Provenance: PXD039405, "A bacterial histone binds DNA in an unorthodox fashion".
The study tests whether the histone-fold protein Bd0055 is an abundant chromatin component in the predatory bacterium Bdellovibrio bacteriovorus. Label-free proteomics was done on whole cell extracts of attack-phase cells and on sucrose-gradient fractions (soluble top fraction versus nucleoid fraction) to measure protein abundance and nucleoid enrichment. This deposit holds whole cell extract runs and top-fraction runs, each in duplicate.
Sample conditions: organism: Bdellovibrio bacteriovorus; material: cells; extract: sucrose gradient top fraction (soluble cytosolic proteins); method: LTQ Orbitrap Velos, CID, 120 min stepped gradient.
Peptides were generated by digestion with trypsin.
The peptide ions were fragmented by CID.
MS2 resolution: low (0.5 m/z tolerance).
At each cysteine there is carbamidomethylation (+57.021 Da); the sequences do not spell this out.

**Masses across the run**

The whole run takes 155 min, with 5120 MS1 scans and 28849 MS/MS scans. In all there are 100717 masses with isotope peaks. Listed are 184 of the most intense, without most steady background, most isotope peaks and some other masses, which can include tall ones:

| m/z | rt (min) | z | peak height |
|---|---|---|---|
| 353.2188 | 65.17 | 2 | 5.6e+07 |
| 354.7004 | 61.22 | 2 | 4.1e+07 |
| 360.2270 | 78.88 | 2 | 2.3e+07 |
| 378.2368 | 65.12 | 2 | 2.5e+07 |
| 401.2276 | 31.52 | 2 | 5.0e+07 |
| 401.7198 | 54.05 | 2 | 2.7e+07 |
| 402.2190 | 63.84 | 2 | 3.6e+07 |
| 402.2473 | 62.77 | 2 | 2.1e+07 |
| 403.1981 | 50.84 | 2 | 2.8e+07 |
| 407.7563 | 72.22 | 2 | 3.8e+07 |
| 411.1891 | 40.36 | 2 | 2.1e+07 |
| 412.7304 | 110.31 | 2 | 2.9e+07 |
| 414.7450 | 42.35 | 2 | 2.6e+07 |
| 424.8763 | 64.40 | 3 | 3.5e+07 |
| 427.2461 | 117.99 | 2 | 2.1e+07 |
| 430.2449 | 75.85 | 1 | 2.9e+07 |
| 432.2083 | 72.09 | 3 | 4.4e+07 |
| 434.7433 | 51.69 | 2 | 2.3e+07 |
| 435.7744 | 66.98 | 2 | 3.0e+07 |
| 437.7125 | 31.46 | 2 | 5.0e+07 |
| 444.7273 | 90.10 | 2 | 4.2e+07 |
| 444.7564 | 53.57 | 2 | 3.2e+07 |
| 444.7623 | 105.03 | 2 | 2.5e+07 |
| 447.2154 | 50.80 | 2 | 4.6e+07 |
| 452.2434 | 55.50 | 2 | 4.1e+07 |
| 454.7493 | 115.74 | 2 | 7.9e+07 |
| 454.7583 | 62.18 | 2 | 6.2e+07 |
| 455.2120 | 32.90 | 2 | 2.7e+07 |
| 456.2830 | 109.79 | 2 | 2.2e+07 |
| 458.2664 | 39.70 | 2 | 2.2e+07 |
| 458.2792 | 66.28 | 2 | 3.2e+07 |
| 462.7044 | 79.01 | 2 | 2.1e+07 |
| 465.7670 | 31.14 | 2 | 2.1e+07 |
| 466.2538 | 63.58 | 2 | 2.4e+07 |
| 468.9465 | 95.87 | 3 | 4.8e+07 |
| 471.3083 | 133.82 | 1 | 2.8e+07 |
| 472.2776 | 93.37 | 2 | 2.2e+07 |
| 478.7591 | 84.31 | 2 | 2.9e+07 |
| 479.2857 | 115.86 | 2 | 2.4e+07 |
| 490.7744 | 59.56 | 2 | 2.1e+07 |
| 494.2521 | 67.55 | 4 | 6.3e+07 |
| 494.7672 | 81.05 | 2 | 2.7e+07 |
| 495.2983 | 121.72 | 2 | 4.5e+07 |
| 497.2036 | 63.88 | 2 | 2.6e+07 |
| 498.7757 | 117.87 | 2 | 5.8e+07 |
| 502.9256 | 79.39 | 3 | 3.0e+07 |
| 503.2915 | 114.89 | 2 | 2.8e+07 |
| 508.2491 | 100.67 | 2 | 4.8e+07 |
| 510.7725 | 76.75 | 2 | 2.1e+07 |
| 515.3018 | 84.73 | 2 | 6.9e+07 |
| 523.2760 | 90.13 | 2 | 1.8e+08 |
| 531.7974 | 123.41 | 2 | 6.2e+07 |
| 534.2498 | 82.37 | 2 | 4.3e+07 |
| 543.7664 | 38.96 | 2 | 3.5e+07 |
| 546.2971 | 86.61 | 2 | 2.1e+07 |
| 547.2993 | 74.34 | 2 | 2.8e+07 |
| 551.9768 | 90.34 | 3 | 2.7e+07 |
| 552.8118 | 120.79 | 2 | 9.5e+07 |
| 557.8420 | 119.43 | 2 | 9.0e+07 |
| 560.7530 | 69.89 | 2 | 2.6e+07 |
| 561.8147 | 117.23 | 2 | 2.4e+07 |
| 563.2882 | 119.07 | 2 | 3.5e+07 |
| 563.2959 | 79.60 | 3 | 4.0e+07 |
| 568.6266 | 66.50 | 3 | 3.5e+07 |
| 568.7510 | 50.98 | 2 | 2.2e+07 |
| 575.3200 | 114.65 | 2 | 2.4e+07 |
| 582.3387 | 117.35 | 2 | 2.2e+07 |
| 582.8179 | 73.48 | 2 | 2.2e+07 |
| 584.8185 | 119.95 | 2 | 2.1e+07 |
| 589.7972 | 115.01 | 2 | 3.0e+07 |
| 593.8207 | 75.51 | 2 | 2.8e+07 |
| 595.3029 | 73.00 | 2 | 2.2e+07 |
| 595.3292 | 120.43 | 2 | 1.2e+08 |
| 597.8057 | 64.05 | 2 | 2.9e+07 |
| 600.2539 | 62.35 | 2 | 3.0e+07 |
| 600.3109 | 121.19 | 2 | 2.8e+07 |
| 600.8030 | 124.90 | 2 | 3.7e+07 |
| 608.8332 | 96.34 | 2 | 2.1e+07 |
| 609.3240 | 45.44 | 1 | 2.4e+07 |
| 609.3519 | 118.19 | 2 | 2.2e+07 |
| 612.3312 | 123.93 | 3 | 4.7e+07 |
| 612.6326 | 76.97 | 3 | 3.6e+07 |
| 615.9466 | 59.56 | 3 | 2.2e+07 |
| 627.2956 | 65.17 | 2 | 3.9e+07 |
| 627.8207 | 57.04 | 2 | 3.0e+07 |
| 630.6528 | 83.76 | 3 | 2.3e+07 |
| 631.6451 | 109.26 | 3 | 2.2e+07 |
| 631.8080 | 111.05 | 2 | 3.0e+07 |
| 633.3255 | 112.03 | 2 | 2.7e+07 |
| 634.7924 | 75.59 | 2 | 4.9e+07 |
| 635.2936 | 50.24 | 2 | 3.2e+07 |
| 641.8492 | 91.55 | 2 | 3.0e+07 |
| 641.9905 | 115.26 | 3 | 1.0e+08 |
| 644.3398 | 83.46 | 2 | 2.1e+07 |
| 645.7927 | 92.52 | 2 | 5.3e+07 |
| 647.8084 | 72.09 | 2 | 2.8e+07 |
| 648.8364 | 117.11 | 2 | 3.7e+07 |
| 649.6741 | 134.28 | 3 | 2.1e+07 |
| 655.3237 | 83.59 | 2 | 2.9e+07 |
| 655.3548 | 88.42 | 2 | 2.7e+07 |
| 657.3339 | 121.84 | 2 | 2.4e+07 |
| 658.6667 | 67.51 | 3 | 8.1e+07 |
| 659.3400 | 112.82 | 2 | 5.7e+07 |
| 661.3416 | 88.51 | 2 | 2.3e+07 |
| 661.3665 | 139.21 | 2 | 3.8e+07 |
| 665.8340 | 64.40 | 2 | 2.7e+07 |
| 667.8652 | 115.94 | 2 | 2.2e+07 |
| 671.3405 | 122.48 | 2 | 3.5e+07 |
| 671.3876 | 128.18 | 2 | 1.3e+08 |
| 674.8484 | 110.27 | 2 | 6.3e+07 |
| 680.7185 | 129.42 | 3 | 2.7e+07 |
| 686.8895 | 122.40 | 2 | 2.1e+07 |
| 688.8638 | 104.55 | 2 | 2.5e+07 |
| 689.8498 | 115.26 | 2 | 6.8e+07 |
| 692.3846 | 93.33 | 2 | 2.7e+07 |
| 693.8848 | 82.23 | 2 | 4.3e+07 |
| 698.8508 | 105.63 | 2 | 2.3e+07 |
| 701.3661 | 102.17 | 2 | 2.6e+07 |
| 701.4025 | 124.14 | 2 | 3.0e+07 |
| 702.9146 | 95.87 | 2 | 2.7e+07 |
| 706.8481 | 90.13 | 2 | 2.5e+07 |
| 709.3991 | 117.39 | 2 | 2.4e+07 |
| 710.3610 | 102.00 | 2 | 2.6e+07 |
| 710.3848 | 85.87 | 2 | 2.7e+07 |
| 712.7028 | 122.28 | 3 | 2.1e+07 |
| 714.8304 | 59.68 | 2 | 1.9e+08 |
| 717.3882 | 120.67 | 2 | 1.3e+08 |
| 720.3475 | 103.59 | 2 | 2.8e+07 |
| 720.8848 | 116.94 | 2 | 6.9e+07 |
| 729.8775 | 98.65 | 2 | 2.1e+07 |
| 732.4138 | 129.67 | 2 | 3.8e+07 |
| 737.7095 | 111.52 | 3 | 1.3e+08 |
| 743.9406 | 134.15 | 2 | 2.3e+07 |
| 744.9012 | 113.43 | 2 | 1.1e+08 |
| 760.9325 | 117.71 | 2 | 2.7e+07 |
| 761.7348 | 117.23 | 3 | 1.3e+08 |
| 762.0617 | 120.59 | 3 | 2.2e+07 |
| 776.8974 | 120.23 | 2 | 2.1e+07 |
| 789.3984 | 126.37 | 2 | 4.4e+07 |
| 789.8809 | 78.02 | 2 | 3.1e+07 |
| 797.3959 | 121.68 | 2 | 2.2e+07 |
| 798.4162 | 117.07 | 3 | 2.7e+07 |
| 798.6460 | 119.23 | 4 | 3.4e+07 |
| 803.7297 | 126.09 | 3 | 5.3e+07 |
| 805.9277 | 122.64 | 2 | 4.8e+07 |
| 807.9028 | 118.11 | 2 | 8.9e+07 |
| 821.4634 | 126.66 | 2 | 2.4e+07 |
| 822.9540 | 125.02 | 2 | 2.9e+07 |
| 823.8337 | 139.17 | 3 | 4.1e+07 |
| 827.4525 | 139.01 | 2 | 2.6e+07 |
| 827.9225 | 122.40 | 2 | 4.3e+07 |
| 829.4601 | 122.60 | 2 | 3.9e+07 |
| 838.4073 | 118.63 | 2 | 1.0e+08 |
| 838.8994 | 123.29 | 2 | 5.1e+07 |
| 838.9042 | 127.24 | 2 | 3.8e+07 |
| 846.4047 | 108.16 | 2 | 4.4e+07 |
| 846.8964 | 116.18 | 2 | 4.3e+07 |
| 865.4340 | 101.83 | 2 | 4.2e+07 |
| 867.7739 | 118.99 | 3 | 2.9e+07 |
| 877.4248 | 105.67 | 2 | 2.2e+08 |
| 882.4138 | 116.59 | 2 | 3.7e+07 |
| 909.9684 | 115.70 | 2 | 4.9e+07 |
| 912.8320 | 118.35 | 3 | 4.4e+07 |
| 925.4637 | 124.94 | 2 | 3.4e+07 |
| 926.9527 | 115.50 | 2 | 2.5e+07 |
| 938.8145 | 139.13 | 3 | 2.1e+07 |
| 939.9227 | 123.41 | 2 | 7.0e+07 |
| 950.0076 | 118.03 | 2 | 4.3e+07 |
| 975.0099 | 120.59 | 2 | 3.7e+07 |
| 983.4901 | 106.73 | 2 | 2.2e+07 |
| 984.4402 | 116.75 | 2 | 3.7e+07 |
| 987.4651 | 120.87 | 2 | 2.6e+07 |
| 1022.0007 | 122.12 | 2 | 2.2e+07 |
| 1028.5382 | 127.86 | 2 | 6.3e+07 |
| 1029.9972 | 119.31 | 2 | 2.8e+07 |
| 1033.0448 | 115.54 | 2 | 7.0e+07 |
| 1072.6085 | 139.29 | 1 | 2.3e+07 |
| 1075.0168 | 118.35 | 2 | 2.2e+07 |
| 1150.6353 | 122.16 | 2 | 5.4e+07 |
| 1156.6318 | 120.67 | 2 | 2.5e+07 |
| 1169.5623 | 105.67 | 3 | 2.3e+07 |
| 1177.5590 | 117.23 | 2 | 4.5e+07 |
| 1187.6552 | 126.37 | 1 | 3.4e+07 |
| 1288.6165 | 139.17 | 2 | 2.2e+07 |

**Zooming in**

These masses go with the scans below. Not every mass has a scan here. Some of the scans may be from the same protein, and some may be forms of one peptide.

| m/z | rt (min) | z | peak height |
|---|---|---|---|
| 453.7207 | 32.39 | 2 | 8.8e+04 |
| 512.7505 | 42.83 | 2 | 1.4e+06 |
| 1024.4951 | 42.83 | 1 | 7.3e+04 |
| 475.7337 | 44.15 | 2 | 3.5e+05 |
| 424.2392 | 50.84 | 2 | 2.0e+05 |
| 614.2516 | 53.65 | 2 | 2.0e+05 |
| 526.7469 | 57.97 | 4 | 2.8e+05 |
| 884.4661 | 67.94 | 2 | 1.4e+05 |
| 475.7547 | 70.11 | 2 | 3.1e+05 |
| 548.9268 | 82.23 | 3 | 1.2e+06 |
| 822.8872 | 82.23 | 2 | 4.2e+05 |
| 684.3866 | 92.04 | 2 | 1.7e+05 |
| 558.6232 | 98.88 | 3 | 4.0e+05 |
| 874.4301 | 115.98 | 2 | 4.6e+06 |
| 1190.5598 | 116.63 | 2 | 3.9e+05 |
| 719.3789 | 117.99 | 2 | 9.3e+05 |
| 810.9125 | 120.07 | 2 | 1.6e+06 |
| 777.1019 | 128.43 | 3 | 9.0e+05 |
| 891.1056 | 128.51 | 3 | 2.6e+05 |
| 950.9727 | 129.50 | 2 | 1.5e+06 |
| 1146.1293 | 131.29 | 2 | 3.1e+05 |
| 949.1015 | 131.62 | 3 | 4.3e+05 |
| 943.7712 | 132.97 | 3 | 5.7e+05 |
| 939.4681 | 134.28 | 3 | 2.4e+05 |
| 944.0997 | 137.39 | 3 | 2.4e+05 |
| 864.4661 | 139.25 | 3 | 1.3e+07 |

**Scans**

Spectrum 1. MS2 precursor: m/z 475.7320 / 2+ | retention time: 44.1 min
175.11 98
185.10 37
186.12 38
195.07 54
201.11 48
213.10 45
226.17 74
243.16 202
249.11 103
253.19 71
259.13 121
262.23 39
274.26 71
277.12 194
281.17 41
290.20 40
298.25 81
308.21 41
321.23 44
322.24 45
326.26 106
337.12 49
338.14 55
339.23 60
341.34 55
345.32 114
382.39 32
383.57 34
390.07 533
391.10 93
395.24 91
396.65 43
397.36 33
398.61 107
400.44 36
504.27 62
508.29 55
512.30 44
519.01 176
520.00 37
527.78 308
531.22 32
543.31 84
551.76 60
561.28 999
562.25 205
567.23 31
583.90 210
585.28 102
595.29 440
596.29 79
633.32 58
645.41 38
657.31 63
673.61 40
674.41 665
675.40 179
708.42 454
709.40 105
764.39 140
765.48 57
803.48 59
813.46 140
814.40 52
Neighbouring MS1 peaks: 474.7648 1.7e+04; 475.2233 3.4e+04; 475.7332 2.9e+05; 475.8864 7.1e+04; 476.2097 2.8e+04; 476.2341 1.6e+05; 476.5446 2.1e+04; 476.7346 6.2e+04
Peptide call: M[Oxidation]ELESAVR
Estimated confidence: 99%
From: RNA polymerase sigma-54 factor (rpoN, Q6MPK9)
Ions assigned: 175.11 y1; 249.11 a2; 259.13 b2-H2O; 274.26 y2; 277.12 b2; 281.17 y5²⁺; 345.32 y3; 390.07 b3; 391.10 b3 iso1; 543.31 y5-H2O; 561.28 y5; 562.25 y5 iso1; 657.31 y6-NH3; 674.41 y6; 675.40 y6 iso1; 803.48 y7

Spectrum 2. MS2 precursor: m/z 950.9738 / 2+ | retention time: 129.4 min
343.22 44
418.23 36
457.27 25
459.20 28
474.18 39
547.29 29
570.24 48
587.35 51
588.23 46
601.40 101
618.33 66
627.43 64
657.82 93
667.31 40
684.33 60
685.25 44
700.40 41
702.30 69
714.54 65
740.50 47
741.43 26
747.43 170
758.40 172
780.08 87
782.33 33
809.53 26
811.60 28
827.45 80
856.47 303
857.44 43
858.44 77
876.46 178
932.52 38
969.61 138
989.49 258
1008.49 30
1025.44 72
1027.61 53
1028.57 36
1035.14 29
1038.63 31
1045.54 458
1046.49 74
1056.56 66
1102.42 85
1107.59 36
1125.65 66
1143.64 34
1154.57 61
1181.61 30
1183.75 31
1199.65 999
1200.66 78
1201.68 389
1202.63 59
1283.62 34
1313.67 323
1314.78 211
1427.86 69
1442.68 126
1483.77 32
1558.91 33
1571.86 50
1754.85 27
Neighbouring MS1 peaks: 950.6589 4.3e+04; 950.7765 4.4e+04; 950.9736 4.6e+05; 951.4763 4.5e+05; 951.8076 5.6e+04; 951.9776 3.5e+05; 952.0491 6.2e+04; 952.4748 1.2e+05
Peptide call: SELEENPILEEAESALK
Estimated confidence: 99%
From: RNA polymerase sigma-54 factor (rpoN, Q6MPK9)
Ions assigned: 418.23 y4; 459.20 b4; 547.29 y5; 570.24 b5-H2O; 588.23 b5; 601.40 y6-NH3; 618.33 y6; 657.82 y12²⁺; 684.33 b6-H2O; 702.30 b6; 747.43 y7; 782.33 b7-NH3; 858.44 y8-H2O; 876.46 y8; 989.49 y9; 1008.49 b9-NH3; 1025.44 b9; 1102.42 y10; 1154.57 b10; 1181.61 y11-H2O; 1199.65 y11; 1200.66 y11 iso1; 1283.62 b11; 1313.67 y12; 1314.78 y12 iso1; 1442.68 y13; 1483.77 b13; 1571.86 y14; 1754.85 b16

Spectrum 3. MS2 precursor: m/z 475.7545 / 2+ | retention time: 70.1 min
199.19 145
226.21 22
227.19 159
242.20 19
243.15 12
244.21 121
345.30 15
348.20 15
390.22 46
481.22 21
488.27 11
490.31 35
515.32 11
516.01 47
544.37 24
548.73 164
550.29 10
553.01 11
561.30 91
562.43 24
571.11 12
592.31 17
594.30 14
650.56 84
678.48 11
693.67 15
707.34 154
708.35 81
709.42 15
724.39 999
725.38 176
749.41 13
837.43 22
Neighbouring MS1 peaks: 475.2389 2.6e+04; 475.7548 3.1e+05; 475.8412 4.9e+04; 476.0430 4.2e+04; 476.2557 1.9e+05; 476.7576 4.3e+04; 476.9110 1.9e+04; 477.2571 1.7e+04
Peptide call: IIYAMDPK
Estimated confidence: 99%
From: RNA polymerase sigma-54 factor (rpoN, Q6MPK9)
Ions assigned: 199.19 a2; 226.21 y2-H2O; 227.19 b2; 244.21 y2; 390.22 b3; 490.31 y4; 544.37 y5-NH3; 561.30 y5; 562.43 y5 iso1; 592.31 b5; 707.34 b6; 708.35 b6 iso1; 724.39 y6; 725.38 y6 iso1; 837.43 y7

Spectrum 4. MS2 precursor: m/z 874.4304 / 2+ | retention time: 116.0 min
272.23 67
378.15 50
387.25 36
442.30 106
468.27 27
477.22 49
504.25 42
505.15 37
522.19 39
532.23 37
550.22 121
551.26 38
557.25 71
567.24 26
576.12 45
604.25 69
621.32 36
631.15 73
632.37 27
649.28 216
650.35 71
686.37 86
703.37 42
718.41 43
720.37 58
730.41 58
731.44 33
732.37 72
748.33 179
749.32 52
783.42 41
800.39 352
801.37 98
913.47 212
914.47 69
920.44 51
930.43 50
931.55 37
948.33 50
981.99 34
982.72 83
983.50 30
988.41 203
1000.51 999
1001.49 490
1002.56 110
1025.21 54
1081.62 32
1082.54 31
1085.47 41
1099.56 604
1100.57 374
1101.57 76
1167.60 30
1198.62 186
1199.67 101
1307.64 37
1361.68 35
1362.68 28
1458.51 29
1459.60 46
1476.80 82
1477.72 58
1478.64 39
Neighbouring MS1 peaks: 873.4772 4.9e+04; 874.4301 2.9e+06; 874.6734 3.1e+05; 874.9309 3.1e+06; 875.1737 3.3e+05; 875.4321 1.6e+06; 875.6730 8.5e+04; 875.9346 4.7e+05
Peptide call: VGDDYVVSLNEDGLPR
Estimated confidence: 99%
From: RNA polymerase sigma-54 factor (rpoN, Q6MPK9)
Ions assigned: 387.25 b4; 442.30 y4; 522.19 a5; 532.23 b5-H2O; 550.22 b5; 551.26 b5 iso1; 557.25 y5; 621.32 a6; 649.28 b6; 650.35 b6 iso1; 686.37 y6; 720.37 a7; 730.41 b7-H2O; 731.44 b7-H2O iso1; 748.33 b7; 749.32 b7 iso1; 783.42 y7-NH3; 800.39 y7; 801.37 y7 iso1; 913.47 y8; 914.47 y8 iso1; 920.44 a9; 930.43 b9-H2O; 931.55 b9-H2O iso1; 948.33 b9; 1000.51 y9; 1001.49 y9 iso1; 1081.62 y10-H2O; 1099.56 y10; 1100.57 y10 iso1; 1198.62 y11; 1199.67 y11 iso1; 1361.68 y12; 1362.68 y12 iso1; 1476.80 y13; 1477.72 y13 iso1

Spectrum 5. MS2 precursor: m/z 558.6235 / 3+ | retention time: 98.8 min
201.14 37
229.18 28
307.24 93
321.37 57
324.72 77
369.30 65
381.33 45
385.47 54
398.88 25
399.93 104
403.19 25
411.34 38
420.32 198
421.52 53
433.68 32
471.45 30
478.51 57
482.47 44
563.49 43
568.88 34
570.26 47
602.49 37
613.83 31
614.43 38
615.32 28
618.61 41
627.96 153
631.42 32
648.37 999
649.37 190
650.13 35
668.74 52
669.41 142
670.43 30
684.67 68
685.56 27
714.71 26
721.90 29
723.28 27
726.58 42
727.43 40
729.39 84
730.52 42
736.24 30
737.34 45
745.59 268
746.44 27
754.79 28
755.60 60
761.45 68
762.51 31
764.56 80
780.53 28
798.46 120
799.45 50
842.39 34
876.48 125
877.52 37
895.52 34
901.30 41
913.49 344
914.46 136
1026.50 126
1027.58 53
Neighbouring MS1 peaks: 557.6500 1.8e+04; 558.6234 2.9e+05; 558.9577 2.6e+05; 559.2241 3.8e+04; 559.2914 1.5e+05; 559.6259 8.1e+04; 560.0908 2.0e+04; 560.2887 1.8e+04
Peptide call: ALNRDVEDIVEICK
Estimated confidence: 99%
From: RNA polymerase sigma-54 factor (rpoN, Q6MPK9)
Ions assigned: 307.24 y2; 399.93 b7²⁺; 403.19 y3-NH3; 420.32 y3; 563.49 b10²⁺; 570.26 b5; 627.96 b11²⁺; 648.37 y5; 649.37 y5 iso1; 669.41 b6; 670.43 b6 iso1; 745.59 y12²⁺; 761.45 y6; 762.51 y6 iso1; 764.56 b13²⁺; 798.46 b7; 799.45 b7 iso1; 876.48 y7; 877.52 y7 iso1; 913.49 b8; 914.46 b8 iso1; 1026.50 b9; 1027.58 b9 iso1

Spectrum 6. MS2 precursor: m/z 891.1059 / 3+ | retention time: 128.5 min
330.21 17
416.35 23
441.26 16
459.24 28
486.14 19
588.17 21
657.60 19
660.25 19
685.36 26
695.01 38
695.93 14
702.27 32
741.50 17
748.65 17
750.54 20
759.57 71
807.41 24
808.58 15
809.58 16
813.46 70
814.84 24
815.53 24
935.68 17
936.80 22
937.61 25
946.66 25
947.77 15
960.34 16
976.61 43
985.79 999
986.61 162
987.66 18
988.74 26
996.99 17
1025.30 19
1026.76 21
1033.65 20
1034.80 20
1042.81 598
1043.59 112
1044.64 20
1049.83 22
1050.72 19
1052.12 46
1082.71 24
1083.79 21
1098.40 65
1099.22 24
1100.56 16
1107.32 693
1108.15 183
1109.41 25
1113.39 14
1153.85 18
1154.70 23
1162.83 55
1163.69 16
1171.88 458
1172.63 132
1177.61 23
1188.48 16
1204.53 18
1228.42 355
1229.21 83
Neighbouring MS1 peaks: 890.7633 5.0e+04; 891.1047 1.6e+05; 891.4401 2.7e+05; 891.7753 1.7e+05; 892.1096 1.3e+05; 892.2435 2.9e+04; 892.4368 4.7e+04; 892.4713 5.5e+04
Against scan 2, the neutral mass is about 770.36 Da heavier. The peaks in common include that scan's b4, b5, b6 and b10. Shifted by that mass, divided by the ion's charge: scan 2's y12²⁺ to 1042.81 (y18²⁺ here).
Peptide call: SELEENPILEEAESALKEEDLQR
Estimated confidence: 99%
From: RNA polymerase sigma-54 factor (rpoN, Q6MPK9)
Ions assigned: 416.35 y3; 459.24 b4; 588.17 b5; 685.36 b6-NH3; 695.01 y12²⁺; 702.27 b6; 759.57 y13²⁺; 976.61 y17-H2O²⁺; 985.79 y17²⁺; 1033.65 y18-H2O²⁺; 1042.81 y18²⁺; 1107.32 y19²⁺; 1154.70 b10; 1171.88 y20²⁺; 1228.42 y21²⁺

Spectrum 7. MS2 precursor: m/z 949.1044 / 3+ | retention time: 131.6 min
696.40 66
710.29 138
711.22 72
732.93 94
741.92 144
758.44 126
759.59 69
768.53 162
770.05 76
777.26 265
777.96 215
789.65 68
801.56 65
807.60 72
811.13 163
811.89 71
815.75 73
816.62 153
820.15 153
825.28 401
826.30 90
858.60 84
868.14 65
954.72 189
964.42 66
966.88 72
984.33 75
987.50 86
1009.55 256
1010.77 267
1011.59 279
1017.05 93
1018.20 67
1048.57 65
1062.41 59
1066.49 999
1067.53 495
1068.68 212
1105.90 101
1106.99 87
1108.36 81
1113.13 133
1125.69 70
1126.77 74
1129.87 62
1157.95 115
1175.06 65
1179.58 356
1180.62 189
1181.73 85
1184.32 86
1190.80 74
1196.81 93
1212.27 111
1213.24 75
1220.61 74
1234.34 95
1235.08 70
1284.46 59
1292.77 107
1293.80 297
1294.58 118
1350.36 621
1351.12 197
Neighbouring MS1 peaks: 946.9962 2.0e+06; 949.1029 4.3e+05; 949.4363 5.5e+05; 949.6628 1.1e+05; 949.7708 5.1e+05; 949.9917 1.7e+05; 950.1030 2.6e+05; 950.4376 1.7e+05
Peptide call: M[Oxidation]NGFSEEEERAADALIGAIDDDGYIK
Estimated confidence: 99%
From: RNA polymerase sigma-54 factor (rpoN, Q6MPK9)
Ions assigned: 710.29 y6; 711.22 y6 iso1; 732.93 b13-H2O²⁺; 741.92 b13²⁺; 777.26 b14²⁺; 811.13 y16²⁺ or b7; 825.28 y7; 826.30 y7 iso1; 954.72 b18²⁺; 1009.55 y9; 1066.49 y10; 1067.53 y10 iso1; 1179.58 y11; 1180.62 y11 iso1; 1212.27 b23²⁺; 1292.77 y24²⁺ or y12; 1293.80 b24²⁺; 1350.36 b25²⁺

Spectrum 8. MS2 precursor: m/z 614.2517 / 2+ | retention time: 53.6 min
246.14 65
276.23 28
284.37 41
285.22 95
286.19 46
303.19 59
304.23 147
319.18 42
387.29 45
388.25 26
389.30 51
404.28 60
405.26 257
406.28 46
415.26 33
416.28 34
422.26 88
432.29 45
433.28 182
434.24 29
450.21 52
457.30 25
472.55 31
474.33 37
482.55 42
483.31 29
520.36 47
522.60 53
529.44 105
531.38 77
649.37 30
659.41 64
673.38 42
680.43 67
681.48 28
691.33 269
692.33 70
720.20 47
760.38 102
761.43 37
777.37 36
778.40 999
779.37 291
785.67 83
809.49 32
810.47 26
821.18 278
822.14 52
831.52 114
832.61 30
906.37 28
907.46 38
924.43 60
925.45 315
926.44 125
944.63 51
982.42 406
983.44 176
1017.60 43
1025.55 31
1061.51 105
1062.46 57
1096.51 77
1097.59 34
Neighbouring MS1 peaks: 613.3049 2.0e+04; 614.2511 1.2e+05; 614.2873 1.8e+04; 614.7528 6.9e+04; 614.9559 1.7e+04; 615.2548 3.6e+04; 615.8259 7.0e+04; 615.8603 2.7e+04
Peptide call: MNGFSEEEER
Estimated confidence: 99%
From: RNA polymerase sigma-54 factor (rpoN, Q6MPK9)
Ions assigned: 246.14 b2; 285.22 b3-H2O; 303.19 b3; 304.23 y2; 415.26 y3-H2O; 416.28 y3-NH3; 422.26 a4; 432.29 b4-H2O; 433.28 y3; 434.24 y3 iso1; 450.21 b4; 649.37 b6-NH3; 673.38 y5-H2O; 691.33 y5; 692.33 y5 iso1; 760.38 y6-H2O; 777.37 b7-H2O; 778.40 y6; 779.37 y6 iso1; 906.37 b8-H2O; 924.43 b8; 925.45 y7; 926.44 y7 iso1; 982.42 y8; 983.44 y8 iso1; 1096.51 y9; 1097.59 y9 iso1

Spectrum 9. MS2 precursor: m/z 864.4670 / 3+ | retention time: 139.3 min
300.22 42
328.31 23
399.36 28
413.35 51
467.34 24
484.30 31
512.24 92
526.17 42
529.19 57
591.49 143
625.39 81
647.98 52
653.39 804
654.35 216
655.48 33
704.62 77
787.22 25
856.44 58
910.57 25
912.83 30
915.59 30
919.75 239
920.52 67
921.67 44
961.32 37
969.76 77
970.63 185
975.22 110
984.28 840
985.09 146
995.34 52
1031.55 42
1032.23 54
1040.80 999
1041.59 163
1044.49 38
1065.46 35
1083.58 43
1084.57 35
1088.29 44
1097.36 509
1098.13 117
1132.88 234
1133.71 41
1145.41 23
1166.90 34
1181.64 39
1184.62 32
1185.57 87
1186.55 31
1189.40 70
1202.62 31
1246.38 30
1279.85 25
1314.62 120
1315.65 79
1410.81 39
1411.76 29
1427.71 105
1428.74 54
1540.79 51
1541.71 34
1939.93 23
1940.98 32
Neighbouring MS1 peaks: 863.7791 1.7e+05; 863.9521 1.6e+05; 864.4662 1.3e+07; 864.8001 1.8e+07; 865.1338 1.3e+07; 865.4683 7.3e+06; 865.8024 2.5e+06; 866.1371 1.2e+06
Peptide call: VDLALLEDTLTLIHEFDPPGVGAR
Estimated confidence: 99%
From: RNA polymerase sigma-54 factor (rpoN, Q6MPK9)
Ions assigned: 300.22 a3; 328.31 b3; 399.36 b4; 484.30 a5; 512.24 b5; 591.49 y11²⁺; 625.39 b6; 647.98 y12²⁺; 653.39 y7; 654.35 y7 iso1; 704.62 y13²⁺; 910.57 y17-H2O²⁺; 912.83 b16²⁺; 915.59 y9; 919.75 y17²⁺; 975.22 y18-H2O²⁺; 984.28 y18²⁺; 1031.55 y19-H2O²⁺; 1040.80 y19²⁺; 1044.49 y10; 1083.58 b10; 1084.57 b10 iso1; 1097.36 y20²⁺; 1132.88 y21²⁺; 1145.41 b21²⁺; 1181.64 y11; 1184.62 b11; 1189.40 y22²⁺; 1410.81 b13; 1411.76 b13 iso1

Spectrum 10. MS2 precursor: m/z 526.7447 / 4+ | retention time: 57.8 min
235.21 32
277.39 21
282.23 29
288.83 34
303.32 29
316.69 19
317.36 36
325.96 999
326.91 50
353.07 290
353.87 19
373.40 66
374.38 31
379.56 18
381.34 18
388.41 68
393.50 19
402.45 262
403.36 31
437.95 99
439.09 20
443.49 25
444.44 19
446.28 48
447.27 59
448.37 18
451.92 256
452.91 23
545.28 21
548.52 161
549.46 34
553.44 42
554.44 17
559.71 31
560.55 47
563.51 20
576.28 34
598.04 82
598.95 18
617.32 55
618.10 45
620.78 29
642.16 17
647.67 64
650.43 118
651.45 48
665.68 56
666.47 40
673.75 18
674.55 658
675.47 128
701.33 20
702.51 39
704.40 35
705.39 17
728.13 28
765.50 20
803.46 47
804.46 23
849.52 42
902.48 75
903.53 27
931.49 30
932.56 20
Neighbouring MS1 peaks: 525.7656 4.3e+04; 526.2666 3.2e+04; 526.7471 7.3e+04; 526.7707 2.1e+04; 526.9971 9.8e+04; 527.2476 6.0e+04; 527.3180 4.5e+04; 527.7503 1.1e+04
Peptide call: unassigned

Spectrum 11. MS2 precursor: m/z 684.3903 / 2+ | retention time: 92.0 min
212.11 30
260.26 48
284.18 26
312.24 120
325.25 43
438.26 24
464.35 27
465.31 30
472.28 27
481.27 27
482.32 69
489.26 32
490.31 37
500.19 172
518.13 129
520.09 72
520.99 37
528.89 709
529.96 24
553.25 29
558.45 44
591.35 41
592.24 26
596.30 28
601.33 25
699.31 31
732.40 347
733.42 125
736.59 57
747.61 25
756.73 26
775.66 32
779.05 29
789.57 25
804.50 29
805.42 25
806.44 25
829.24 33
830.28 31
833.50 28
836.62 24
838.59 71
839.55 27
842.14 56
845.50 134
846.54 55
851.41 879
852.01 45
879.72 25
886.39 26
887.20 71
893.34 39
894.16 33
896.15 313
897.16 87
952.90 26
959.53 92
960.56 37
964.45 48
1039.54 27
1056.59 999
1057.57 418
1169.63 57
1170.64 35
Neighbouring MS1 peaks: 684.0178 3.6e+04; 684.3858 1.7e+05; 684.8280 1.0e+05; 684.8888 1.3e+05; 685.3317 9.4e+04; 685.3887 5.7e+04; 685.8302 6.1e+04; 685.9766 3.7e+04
Peptide call: TPIPNLGVSNTVR
Estimated confidence: 70%
From: Putative short-chain dehydrogenase/reductase (Bd0506, Q6MQG2), if the peptide is right
Ions assigned: 284.18 a3; 312.24 b3; 472.28 y4-NH3; 489.26 y4; 528.89 y10²⁺; 732.40 y7; 733.42 y7 iso1; 845.50 y8; 846.54 y8 iso1; 959.53 y9; 960.56 y9 iso1; 1039.54 y10-NH3; 1056.59 y10; 1057.57 y10 iso1; 1169.63 y11; 1170.64 y11 iso1

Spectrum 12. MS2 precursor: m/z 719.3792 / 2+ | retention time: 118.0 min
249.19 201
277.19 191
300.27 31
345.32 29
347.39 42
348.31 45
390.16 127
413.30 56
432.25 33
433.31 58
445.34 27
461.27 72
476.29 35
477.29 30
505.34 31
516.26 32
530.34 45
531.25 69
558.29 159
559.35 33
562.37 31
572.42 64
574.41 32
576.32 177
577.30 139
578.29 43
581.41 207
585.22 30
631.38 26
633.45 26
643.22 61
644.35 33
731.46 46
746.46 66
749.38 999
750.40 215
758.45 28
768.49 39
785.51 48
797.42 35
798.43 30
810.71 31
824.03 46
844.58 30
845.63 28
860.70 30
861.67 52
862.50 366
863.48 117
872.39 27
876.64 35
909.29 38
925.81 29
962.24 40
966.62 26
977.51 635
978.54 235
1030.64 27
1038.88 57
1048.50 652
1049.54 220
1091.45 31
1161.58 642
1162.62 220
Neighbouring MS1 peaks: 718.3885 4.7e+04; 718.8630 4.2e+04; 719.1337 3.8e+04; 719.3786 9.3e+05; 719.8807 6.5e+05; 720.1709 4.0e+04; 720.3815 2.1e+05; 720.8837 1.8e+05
Peptide call: YLLADLGDTESLK
Estimated confidence: 99%
From: Putative short-chain dehydrogenase/reductase (Bd0506, Q6MQG2)
Ions assigned: 249.19 a2; 277.19 b2; 347.39 y3; 390.16 b3; 433.31 a4; 461.27 b4; 476.29 y4; 558.29 b5-H2O; 576.32 b5; 577.30 y5; 578.29 y5 iso1; 581.41 y11²⁺; 731.46 y7-H2O; 746.46 b7; 749.38 y7; 750.40 y7 iso1; 862.50 y8; 863.48 y8 iso1; 977.51 y9; 978.54 y9 iso1; 1048.50 y10; 1049.54 y10 iso1; 1091.45 b10; 1161.58 y11; 1162.62 y11 iso1

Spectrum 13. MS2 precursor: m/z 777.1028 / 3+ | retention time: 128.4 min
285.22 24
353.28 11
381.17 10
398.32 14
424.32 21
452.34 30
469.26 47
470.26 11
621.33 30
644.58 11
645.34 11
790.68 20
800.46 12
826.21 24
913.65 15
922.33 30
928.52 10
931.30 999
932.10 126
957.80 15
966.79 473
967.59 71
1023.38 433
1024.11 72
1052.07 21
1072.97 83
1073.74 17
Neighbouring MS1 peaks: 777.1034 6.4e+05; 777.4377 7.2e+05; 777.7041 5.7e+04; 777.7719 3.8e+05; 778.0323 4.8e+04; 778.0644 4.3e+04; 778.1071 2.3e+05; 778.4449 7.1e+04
Peptide call: ANVLAPLASETVHILLNNTGGPK
Estimated confidence: 90%
From: Putative short-chain dehydrogenase/reductase (Bd0506, Q6MQG2)
Ions assigned: 285.22 b3; 398.32 b4; 452.34 b5-NH3; 469.26 b5; 470.26 b5 iso1; 621.33 y18³⁺; 826.21 y16²⁺; 931.30 y18²⁺; 966.79 y19²⁺; 1023.38 y20²⁺; 1072.97 y21²⁺

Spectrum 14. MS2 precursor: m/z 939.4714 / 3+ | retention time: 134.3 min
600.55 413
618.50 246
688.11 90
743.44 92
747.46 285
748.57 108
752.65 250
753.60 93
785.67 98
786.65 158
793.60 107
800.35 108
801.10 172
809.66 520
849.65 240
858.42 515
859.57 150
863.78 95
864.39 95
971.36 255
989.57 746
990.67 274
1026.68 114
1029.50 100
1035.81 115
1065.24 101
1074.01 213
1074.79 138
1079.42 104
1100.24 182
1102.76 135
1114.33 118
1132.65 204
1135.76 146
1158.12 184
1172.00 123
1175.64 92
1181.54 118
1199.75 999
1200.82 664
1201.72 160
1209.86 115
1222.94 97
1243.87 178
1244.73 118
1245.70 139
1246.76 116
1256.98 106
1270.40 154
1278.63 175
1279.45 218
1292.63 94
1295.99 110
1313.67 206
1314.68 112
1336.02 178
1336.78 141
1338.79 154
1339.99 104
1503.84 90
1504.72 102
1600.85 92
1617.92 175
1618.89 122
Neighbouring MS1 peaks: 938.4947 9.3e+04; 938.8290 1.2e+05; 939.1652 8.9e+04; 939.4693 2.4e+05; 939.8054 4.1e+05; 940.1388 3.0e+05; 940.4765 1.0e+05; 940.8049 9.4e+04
Relative to scan 2, this peptide measures about 915.46 Da heavier. Recurring here: scan 2's y6, y7, y9, y10 and y11. Shifted by that mass: that scan's b5 to 1503.84 (b13 here), b6 to 1617.92 (b14 here).
Peptide call: MELESAVRSELEENPILEEAESALK
Estimated confidence: 99%
From: RNA polymerase sigma-54 factor (rpoN, Q6MPK9)
Ions assigned: 600.55 y11²⁺; 618.50 y6; 688.11 b12²⁺; 747.46 y7; 748.57 y7 iso1; 752.65 b13²⁺; 786.65 y14²⁺; 809.66 b14²⁺; 971.36 b17²⁺; 989.57 y9; 990.67 y9 iso1; 1026.68 b18-H2O²⁺; 1035.81 b18²⁺; 1100.24 b19²⁺; 1102.76 y10; 1114.33 y20²⁺; 1132.65 b10; 1135.76 b20²⁺; 1199.75 y11; 1200.82 y11 iso1; 1243.87 b22²⁺; 1245.70 b11; 1246.76 b11 iso1; 1279.45 b23²⁺; 1336.02 b24²⁺; 1503.84 b13; 1504.72 b13 iso1; 1617.92 b14; 1618.89 b14 iso1

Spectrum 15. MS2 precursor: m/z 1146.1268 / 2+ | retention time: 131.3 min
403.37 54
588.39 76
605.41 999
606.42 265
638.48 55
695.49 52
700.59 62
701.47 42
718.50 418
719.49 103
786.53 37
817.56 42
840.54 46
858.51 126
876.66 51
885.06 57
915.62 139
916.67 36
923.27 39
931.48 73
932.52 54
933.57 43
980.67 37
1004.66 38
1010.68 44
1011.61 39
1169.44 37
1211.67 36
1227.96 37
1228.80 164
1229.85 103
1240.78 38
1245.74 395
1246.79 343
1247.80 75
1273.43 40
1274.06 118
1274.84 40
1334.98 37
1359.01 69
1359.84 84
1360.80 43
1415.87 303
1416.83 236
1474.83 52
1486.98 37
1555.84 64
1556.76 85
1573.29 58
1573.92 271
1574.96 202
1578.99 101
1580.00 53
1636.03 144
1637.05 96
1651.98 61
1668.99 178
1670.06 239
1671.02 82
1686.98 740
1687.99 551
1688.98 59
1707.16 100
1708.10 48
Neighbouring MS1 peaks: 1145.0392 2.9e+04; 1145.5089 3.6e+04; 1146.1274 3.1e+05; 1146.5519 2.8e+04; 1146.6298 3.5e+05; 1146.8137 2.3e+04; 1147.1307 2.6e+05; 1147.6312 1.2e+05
Peptide call: TLAGELAGYGITVNNVLPGYIR
Estimated confidence: 99%
From: Putative short-chain dehydrogenase/reductase (Bd0506, Q6MQG2)
Ions assigned: 588.39 y5-NH3; 605.41 y5; 606.42 y5 iso1; 638.48 b7-H2O; 695.49 b8-H2O; 700.59 y6-H2O; 718.50 y6; 719.49 y6 iso1; 817.56 y7; 858.51 b9-H2O; 876.66 b9; 915.62 b10-H2O; 916.67 b10-H2O iso1; 931.48 y8; 932.52 y8 iso1; 933.57 b10; 1228.80 y11-NH3 or b13-H2O; 1245.74 y11; 1360.80 b14; 1415.87 y13; 1416.83 y13 iso1; 1474.83 b15; 1555.84 b16-H2O; 1556.76 b16-NH3; 1573.92 b16; 1574.96 b16 iso1; 1578.99 y14; 1580.00 y14 iso1; 1636.03 y15; 1637.05 y15 iso1; 1668.99 b17-H2O; 1670.06 b17-NH3; 1671.02 b17-NH3 iso1; 1686.98 b17; 1687.99 b17 iso1; 1707.16 y16; 1708.10 y16 iso1

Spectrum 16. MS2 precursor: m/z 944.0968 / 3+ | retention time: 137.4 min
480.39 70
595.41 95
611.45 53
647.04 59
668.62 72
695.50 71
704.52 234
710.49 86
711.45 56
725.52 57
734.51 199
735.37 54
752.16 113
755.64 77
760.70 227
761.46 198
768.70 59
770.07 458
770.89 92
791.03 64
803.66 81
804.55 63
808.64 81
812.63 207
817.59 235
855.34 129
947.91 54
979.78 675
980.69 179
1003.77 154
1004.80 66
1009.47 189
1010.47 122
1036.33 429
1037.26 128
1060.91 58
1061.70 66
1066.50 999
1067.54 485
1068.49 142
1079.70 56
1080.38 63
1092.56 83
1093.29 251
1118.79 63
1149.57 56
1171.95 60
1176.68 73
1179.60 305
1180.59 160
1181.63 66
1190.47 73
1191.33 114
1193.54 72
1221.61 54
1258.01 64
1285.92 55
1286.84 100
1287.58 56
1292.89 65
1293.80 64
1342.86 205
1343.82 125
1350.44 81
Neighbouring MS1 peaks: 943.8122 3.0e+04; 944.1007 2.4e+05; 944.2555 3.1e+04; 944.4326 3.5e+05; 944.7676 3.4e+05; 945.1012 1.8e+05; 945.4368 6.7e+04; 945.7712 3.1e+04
Against scan 7, the neutral mass is about 15.02 Da lighter. The peaks in common include scan 7's y6, y9, y10 and y11. Moved by the same mass, divided by the ion's charge: that scan's b13²⁺ to 734.51, b14²⁺ to 770.07, b25²⁺ to 1342.86.
Peptide call: MN[Deamidated]GFSEEEERAADALIGAIDDDGYIK
Estimated confidence: 90%
From: RNA polymerase sigma-54 factor (rpoN, Q6MPK9)
Ions assigned: 480.39 y4; 595.41 y5; 647.04 y12²⁺; 710.49 y6; 734.51 b13²⁺; 770.07 b14²⁺; 817.59 b15-H2O²⁺; 1003.77 b19²⁺; 1009.47 y9; 1010.47 y9 iso1; 1036.33 b9-H2O; 1037.26 b9-H2O iso1; 1060.91 b20²⁺; 1066.50 y10; 1067.54 y10 iso1; 1179.60 y11; 1180.59 y11 iso1; 1190.47 y22²⁺; 1342.86 b25²⁺; 1350.44 y25²⁺

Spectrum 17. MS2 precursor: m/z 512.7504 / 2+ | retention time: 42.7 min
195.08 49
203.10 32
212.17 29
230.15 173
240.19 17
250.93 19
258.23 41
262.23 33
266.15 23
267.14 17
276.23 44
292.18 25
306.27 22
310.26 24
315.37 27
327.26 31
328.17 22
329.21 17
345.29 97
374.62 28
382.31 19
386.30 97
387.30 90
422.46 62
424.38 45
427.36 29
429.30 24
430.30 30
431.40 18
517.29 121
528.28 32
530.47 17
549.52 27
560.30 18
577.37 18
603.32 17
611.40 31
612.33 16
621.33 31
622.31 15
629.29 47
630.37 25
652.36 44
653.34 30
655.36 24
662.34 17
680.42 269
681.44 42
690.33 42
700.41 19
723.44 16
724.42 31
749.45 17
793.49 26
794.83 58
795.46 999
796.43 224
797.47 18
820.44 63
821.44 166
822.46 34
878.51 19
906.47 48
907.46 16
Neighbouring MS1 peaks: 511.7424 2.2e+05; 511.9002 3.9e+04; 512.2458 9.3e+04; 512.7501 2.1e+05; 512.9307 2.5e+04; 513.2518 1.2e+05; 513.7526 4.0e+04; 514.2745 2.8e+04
Peptide call: TQDYIQEK
Estimated confidence: 99%
From: RNA polymerase sigma-54 factor (rpoN, Q6MPK9)
Ions assigned: 212.17 b2-H2O; 230.15 b2; 258.23 y2-H2O; 276.23 y2; 327.26 b3-H2O; 345.29 b3; 386.30 y3-H2O; 517.29 y4; 621.33 b5; 622.31 b5 iso1; 680.42 y5; 681.44 y5 iso1; 795.46 y6; 796.43 y6 iso1; 906.47 y7-NH3; 907.46 y7-NH3 iso1

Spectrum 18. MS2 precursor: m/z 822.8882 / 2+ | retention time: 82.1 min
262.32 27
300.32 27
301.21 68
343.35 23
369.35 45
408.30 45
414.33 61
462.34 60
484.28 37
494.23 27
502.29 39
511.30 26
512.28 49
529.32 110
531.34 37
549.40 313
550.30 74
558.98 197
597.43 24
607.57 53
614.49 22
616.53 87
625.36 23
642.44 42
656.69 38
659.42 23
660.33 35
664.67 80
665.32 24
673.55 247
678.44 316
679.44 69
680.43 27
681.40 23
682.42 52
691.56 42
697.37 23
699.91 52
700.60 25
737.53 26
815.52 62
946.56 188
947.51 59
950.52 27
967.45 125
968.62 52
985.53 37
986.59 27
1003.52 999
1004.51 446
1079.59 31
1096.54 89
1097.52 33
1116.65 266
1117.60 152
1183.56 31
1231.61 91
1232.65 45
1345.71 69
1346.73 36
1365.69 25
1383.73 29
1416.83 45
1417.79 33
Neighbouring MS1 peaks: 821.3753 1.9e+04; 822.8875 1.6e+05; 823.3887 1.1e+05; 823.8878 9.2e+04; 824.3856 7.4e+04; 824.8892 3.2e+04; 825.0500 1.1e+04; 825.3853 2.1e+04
Peptide call: DIANDIGMHESTVSR
Estimated confidence: 99%
From: RNA polymerase sigma-54 factor (rpoN, Q6MPK9)
Ions assigned: 262.32 y2; 300.32 b3; 343.35 y3-H2O; 408.30 y7²⁺; 414.33 b4; 462.34 y4; 502.29 y9²⁺; 511.30 b5-H2O; 512.28 b5-NH3; 529.32 b5; 531.34 y5-H2O; 549.40 y5; 550.30 y5 iso1; 558.98 y10²⁺; 614.49 a6; 616.53 y11²⁺; 625.36 b6-NH3; 642.44 b6; 660.33 y6-H2O; 673.55 y12²⁺; 678.44 y6; 679.44 y6 iso1; 682.42 b7-NH3; 815.52 y7; 946.56 y8; 947.51 y8 iso1; 950.52 b9-NH3; 967.45 b9; 968.62 b9 iso1; 985.53 y9-H2O; 1003.52 y9; 1004.51 y9 iso1; 1079.59 b10-NH3; 1096.54 b10; 1097.52 b10 iso1; 1116.65 y10; 1117.60 y10 iso1; 1183.56 b11; 1231.61 y11; 1232.65 y11 iso1; 1345.71 y12; 1346.73 y12 iso1; 1365.69 b13-H2O; 1383.73 b13; 1416.83 y13; 1417.79 y13 iso1

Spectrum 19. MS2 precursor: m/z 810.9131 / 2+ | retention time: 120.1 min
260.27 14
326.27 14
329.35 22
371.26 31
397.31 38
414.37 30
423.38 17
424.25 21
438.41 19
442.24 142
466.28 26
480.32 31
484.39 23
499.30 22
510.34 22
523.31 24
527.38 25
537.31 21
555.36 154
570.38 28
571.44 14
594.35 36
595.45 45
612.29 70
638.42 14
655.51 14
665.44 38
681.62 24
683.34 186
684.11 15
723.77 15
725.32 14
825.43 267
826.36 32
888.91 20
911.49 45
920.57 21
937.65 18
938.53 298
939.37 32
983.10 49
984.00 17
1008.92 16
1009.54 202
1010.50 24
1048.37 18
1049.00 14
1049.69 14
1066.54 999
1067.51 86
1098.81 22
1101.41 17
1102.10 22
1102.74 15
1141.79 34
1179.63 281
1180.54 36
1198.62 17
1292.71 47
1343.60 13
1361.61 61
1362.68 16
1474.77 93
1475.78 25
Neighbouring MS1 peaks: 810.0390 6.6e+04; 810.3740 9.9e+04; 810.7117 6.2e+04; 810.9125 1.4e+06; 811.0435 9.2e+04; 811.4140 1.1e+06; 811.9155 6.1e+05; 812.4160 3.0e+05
Against scan 16, this peptide measures about 1209.46 Da lighter. Shared peaks include scan 16's y4, y5, y9, y10 and y11.
Peptide call: AADALIGAIDDDGYIK
Estimated confidence: 99%
From: RNA polymerase sigma-54 factor (rpoN, Q6MPK9)
Ions assigned: 260.27 y2; 329.35 b4; 414.37 a5; 424.25 b5-H2O; 442.24 b5; 480.32 y4; 527.38 a6; 537.31 b6-H2O; 555.36 b6; 594.35 b7-H2O; 595.45 y5; 612.29 b7; 665.44 b8-H2O; 683.34 b8; 825.43 y7; 826.36 y7 iso1; 911.49 b10; 920.57 y8-H2O; 938.53 y8; 939.37 y8 iso1; 1009.54 y9; 1010.50 y9 iso1; 1066.54 y10; 1067.51 y10 iso1; 1179.63 y11; 1198.62 b13; 1292.71 y12; 1361.61 b14; 1362.68 b14 iso1; 1474.77 b15; 1475.78 b15 iso1

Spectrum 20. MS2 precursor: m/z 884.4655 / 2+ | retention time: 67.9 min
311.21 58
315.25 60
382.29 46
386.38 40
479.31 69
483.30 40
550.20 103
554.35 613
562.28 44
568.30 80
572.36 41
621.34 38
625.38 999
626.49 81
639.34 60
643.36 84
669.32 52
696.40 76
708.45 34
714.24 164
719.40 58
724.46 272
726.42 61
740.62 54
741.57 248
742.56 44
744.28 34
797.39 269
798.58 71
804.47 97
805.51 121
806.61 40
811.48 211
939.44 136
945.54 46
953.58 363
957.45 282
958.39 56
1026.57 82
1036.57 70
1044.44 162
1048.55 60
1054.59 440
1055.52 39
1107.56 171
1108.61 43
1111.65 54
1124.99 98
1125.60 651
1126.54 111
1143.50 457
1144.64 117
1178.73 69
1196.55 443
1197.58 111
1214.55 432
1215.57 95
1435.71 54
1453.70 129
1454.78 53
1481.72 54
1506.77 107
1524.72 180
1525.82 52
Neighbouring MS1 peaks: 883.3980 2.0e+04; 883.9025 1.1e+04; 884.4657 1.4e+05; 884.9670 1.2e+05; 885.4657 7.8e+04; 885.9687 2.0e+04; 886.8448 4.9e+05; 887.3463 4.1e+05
Peptide call: AAAETQAATAASVAPAAAPK
Estimated confidence: 99%
From: Outer membrane protein beta-barrel domain-containing protein (Bd0101, Q6MRH9)
Ions assigned: 315.25 y3; 386.38 y4; 554.35 y6; 572.36 b6; 625.38 y7; 626.49 y7 iso1; 643.36 b7; 696.40 b8-H2O; 714.24 b8; 724.46 y8; 797.39 b9-H2O; 798.58 b9-H2O iso1; 804.47 y18-H2O²⁺; 811.48 y9; 939.44 b11-H2O; 953.58 y11; 957.45 b11; 958.39 b11 iso1; 1026.57 b12-H2O; 1036.57 y12-H2O; 1044.44 b12; 1054.59 y12; 1055.52 y12 iso1; 1107.56 y13-H2O; 1125.60 y13; 1143.50 b13; 1144.64 b13 iso1; 1178.73 y14-H2O; 1196.55 y14; 1214.55 b14; 1215.57 b14 iso1; 1435.71 b17-H2O; 1453.70 b17; 1454.78 b17 iso1; 1506.77 b18-H2O; 1524.72 b18; 1525.82 b18 iso1

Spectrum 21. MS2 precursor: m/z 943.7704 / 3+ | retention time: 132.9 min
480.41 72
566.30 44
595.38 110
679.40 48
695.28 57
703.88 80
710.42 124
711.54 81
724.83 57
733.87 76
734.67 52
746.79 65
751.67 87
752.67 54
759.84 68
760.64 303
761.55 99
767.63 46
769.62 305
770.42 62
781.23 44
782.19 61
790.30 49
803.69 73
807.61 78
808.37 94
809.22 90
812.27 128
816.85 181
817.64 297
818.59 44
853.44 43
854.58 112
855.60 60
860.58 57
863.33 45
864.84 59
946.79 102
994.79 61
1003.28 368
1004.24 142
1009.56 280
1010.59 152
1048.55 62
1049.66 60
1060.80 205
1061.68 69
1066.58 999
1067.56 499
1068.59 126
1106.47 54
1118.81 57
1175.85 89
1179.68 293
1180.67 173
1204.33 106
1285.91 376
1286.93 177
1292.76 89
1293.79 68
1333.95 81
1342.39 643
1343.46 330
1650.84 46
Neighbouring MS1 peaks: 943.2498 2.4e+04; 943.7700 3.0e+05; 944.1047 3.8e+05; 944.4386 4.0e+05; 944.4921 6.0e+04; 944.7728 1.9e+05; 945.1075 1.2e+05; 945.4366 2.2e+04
Compared with scan 16, the neutral mass is about 0.98 Da lighter. The peaks in common include scan 16's b20²⁺, b25²⁺, y4, y5, y6, y9, y10 and y11.
Peptide call: MNGFSEEEERAADALIGAIDDDGYIK
Estimated confidence: 99%
From: RNA polymerase sigma-54 factor (rpoN, Q6MPK9)
Ions assigned: 480.41 y4; 595.38 y5; 710.42 y6; 724.83 b13-H2O²⁺; 733.87 b13²⁺; 760.64 b14-H2O²⁺; 769.62 b14²⁺; 808.37 y7-NH3; 816.85 b15-H2O²⁺; 946.79 b18²⁺; 1003.28 b19²⁺; 1009.56 y9; 1010.59 y9 iso1; 1048.55 y10-H2O; 1060.80 b20²⁺; 1066.58 y10; 1067.56 y10 iso1; 1175.85 b22²⁺; 1179.68 y11; 1180.67 y11 iso1; 1204.33 b23²⁺; 1285.91 b24²⁺; 1292.76 y12; 1293.79 y12 iso1; 1342.39 b25²⁺; 1650.84 b15

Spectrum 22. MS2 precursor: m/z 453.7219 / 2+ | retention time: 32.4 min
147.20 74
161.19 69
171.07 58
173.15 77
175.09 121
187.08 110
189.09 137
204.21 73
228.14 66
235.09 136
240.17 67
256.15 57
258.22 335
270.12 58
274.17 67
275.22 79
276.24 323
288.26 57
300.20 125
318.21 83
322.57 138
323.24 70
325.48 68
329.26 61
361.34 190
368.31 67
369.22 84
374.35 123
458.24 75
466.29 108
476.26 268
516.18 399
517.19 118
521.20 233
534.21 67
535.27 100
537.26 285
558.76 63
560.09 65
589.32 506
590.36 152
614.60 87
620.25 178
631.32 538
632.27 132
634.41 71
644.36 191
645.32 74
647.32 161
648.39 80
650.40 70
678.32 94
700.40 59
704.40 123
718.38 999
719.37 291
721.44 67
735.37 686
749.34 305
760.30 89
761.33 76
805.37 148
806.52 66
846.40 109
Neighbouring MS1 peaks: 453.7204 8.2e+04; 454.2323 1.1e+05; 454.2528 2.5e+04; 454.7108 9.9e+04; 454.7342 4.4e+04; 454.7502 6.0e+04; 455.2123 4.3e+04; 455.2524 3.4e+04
Peptide call: TSELEAEK
Estimated confidence: 90%
From: Outer membrane protein beta-barrel domain-containing protein (Bd0101, Q6MRH9)
Ions assigned: 147.20 y1; 161.19 a2; 171.07 b2-H2O; 189.09 b2; 276.24 y2; 300.20 b3-H2O; 318.21 b3; 329.26 y3-H2O; 458.24 y4-H2O; 476.26 y4; 589.32 y5; 590.36 y5 iso1; 631.32 b6; 632.27 b6 iso1; 700.40 y6-H2O; 718.38 y6; 719.37 y6 iso1; 760.30 b7; 805.37 y7; 806.52 y7 iso1

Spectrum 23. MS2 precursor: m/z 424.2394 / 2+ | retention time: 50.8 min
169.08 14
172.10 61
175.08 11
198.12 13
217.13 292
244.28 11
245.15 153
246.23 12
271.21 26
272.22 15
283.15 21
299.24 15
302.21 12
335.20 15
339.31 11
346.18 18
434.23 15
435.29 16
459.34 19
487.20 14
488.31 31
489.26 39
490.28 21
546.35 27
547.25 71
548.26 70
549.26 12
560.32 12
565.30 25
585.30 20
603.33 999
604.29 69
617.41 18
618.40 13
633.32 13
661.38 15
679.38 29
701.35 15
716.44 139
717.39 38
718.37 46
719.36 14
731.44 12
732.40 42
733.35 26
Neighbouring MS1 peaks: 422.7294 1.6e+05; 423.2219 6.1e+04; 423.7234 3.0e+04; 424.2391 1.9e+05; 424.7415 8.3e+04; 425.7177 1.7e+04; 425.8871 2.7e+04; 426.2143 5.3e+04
Peptide call: unidentified

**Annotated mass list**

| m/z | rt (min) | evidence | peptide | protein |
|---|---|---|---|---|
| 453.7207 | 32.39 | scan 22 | TSELEAEK | Outer membrane protein beta-barrel domain-containing protein (Q6MRH9) |
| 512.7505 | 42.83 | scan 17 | TQDYIQEK | rpoN |
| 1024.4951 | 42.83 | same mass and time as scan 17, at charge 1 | TQDYIQEK | rpoN |
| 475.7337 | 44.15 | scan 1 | M[Oxidation]ELESAVR | rpoN |
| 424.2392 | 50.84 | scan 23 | no label | - |
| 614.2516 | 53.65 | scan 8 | MNGFSEEEER | rpoN |
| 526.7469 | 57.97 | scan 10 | no label | - |
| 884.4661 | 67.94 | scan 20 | AAAETQAATAASVAPAAAPK | Outer membrane protein beta-barrel domain-containing protein (Q6MRH9) |
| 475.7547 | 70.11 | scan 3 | IIYAMDPK | rpoN |
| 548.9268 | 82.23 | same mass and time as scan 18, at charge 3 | DIANDIGMHESTVSR | rpoN |
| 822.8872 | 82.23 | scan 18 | DIANDIGMHESTVSR | rpoN |
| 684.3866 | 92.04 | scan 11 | TPIPNLGVSNTVR (uncertain) | Putative short-chain dehydrogenase/reductase (Q6MQG2), if the peptide is right |
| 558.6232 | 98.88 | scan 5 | ALNRDVEDIVEICK | rpoN |
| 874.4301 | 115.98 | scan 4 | VGDDYVVSLNEDGLPR | rpoN |
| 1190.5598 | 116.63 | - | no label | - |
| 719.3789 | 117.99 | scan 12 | YLLADLGDTESLK | Putative short-chain dehydrogenase/reductase (Q6MQG2) |
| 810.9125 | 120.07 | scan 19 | AADALIGAIDDDGYIK | rpoN |
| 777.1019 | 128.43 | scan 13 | ANVLAPLASETVHILLNNTGGPK | Putative short-chain dehydrogenase/reductase (Q6MQG2) |
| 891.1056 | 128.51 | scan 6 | SELEENPILEEAESALKEEDLQR | rpoN |
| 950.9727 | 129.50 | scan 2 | SELEENPILEEAESALK | rpoN |
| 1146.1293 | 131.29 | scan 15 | TLAGELAGYGITVNNVLPGYIR | Putative short-chain dehydrogenase/reductase (Q6MQG2) |
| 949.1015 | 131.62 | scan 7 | M[Oxidation]NGFSEEEERAADALIGAIDDDGYIK | rpoN |
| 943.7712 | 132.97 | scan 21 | MNGFSEEEERAADALIGAIDDDGYIK | rpoN |
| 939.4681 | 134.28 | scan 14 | MELESAVRSELEENPILEEAESALK | rpoN |
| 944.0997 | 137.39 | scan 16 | MN[Deamidated]GFSEEEERAADALIGAIDDDGYIK | rpoN |
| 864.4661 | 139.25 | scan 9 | VDLALLEDTLTLIHEFDPPGVGAR | rpoN |

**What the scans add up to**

- Scans 1, 2, 3, 4, 5, 6, 7, 8, 9, 14, 16, 17, 18, 19 and 21: 13 peptides of RNA polymerase sigma-54 factor (rpoN, Q6MPK9). These scans cover residues 31-61, 135-160, 172-195, 237-258, 280-295, 316-323 and 370-384 of its 478 residues.
- Scans 12, 13 and 15: 3 peptides of Putative short-chain dehydrogenase/reductase (Bd0506, Q6MQG2). These scans cover residues 77-112 and 185-206 of its 277 residues. Scan 11 may belong here too.
- Scans 20 and 22: 2 peptides of Outer membrane protein beta-barrel domain-containing protein (Bd0101, Q6MRH9). These scans cover residues 67-74 and 95-114 of its 393 residues.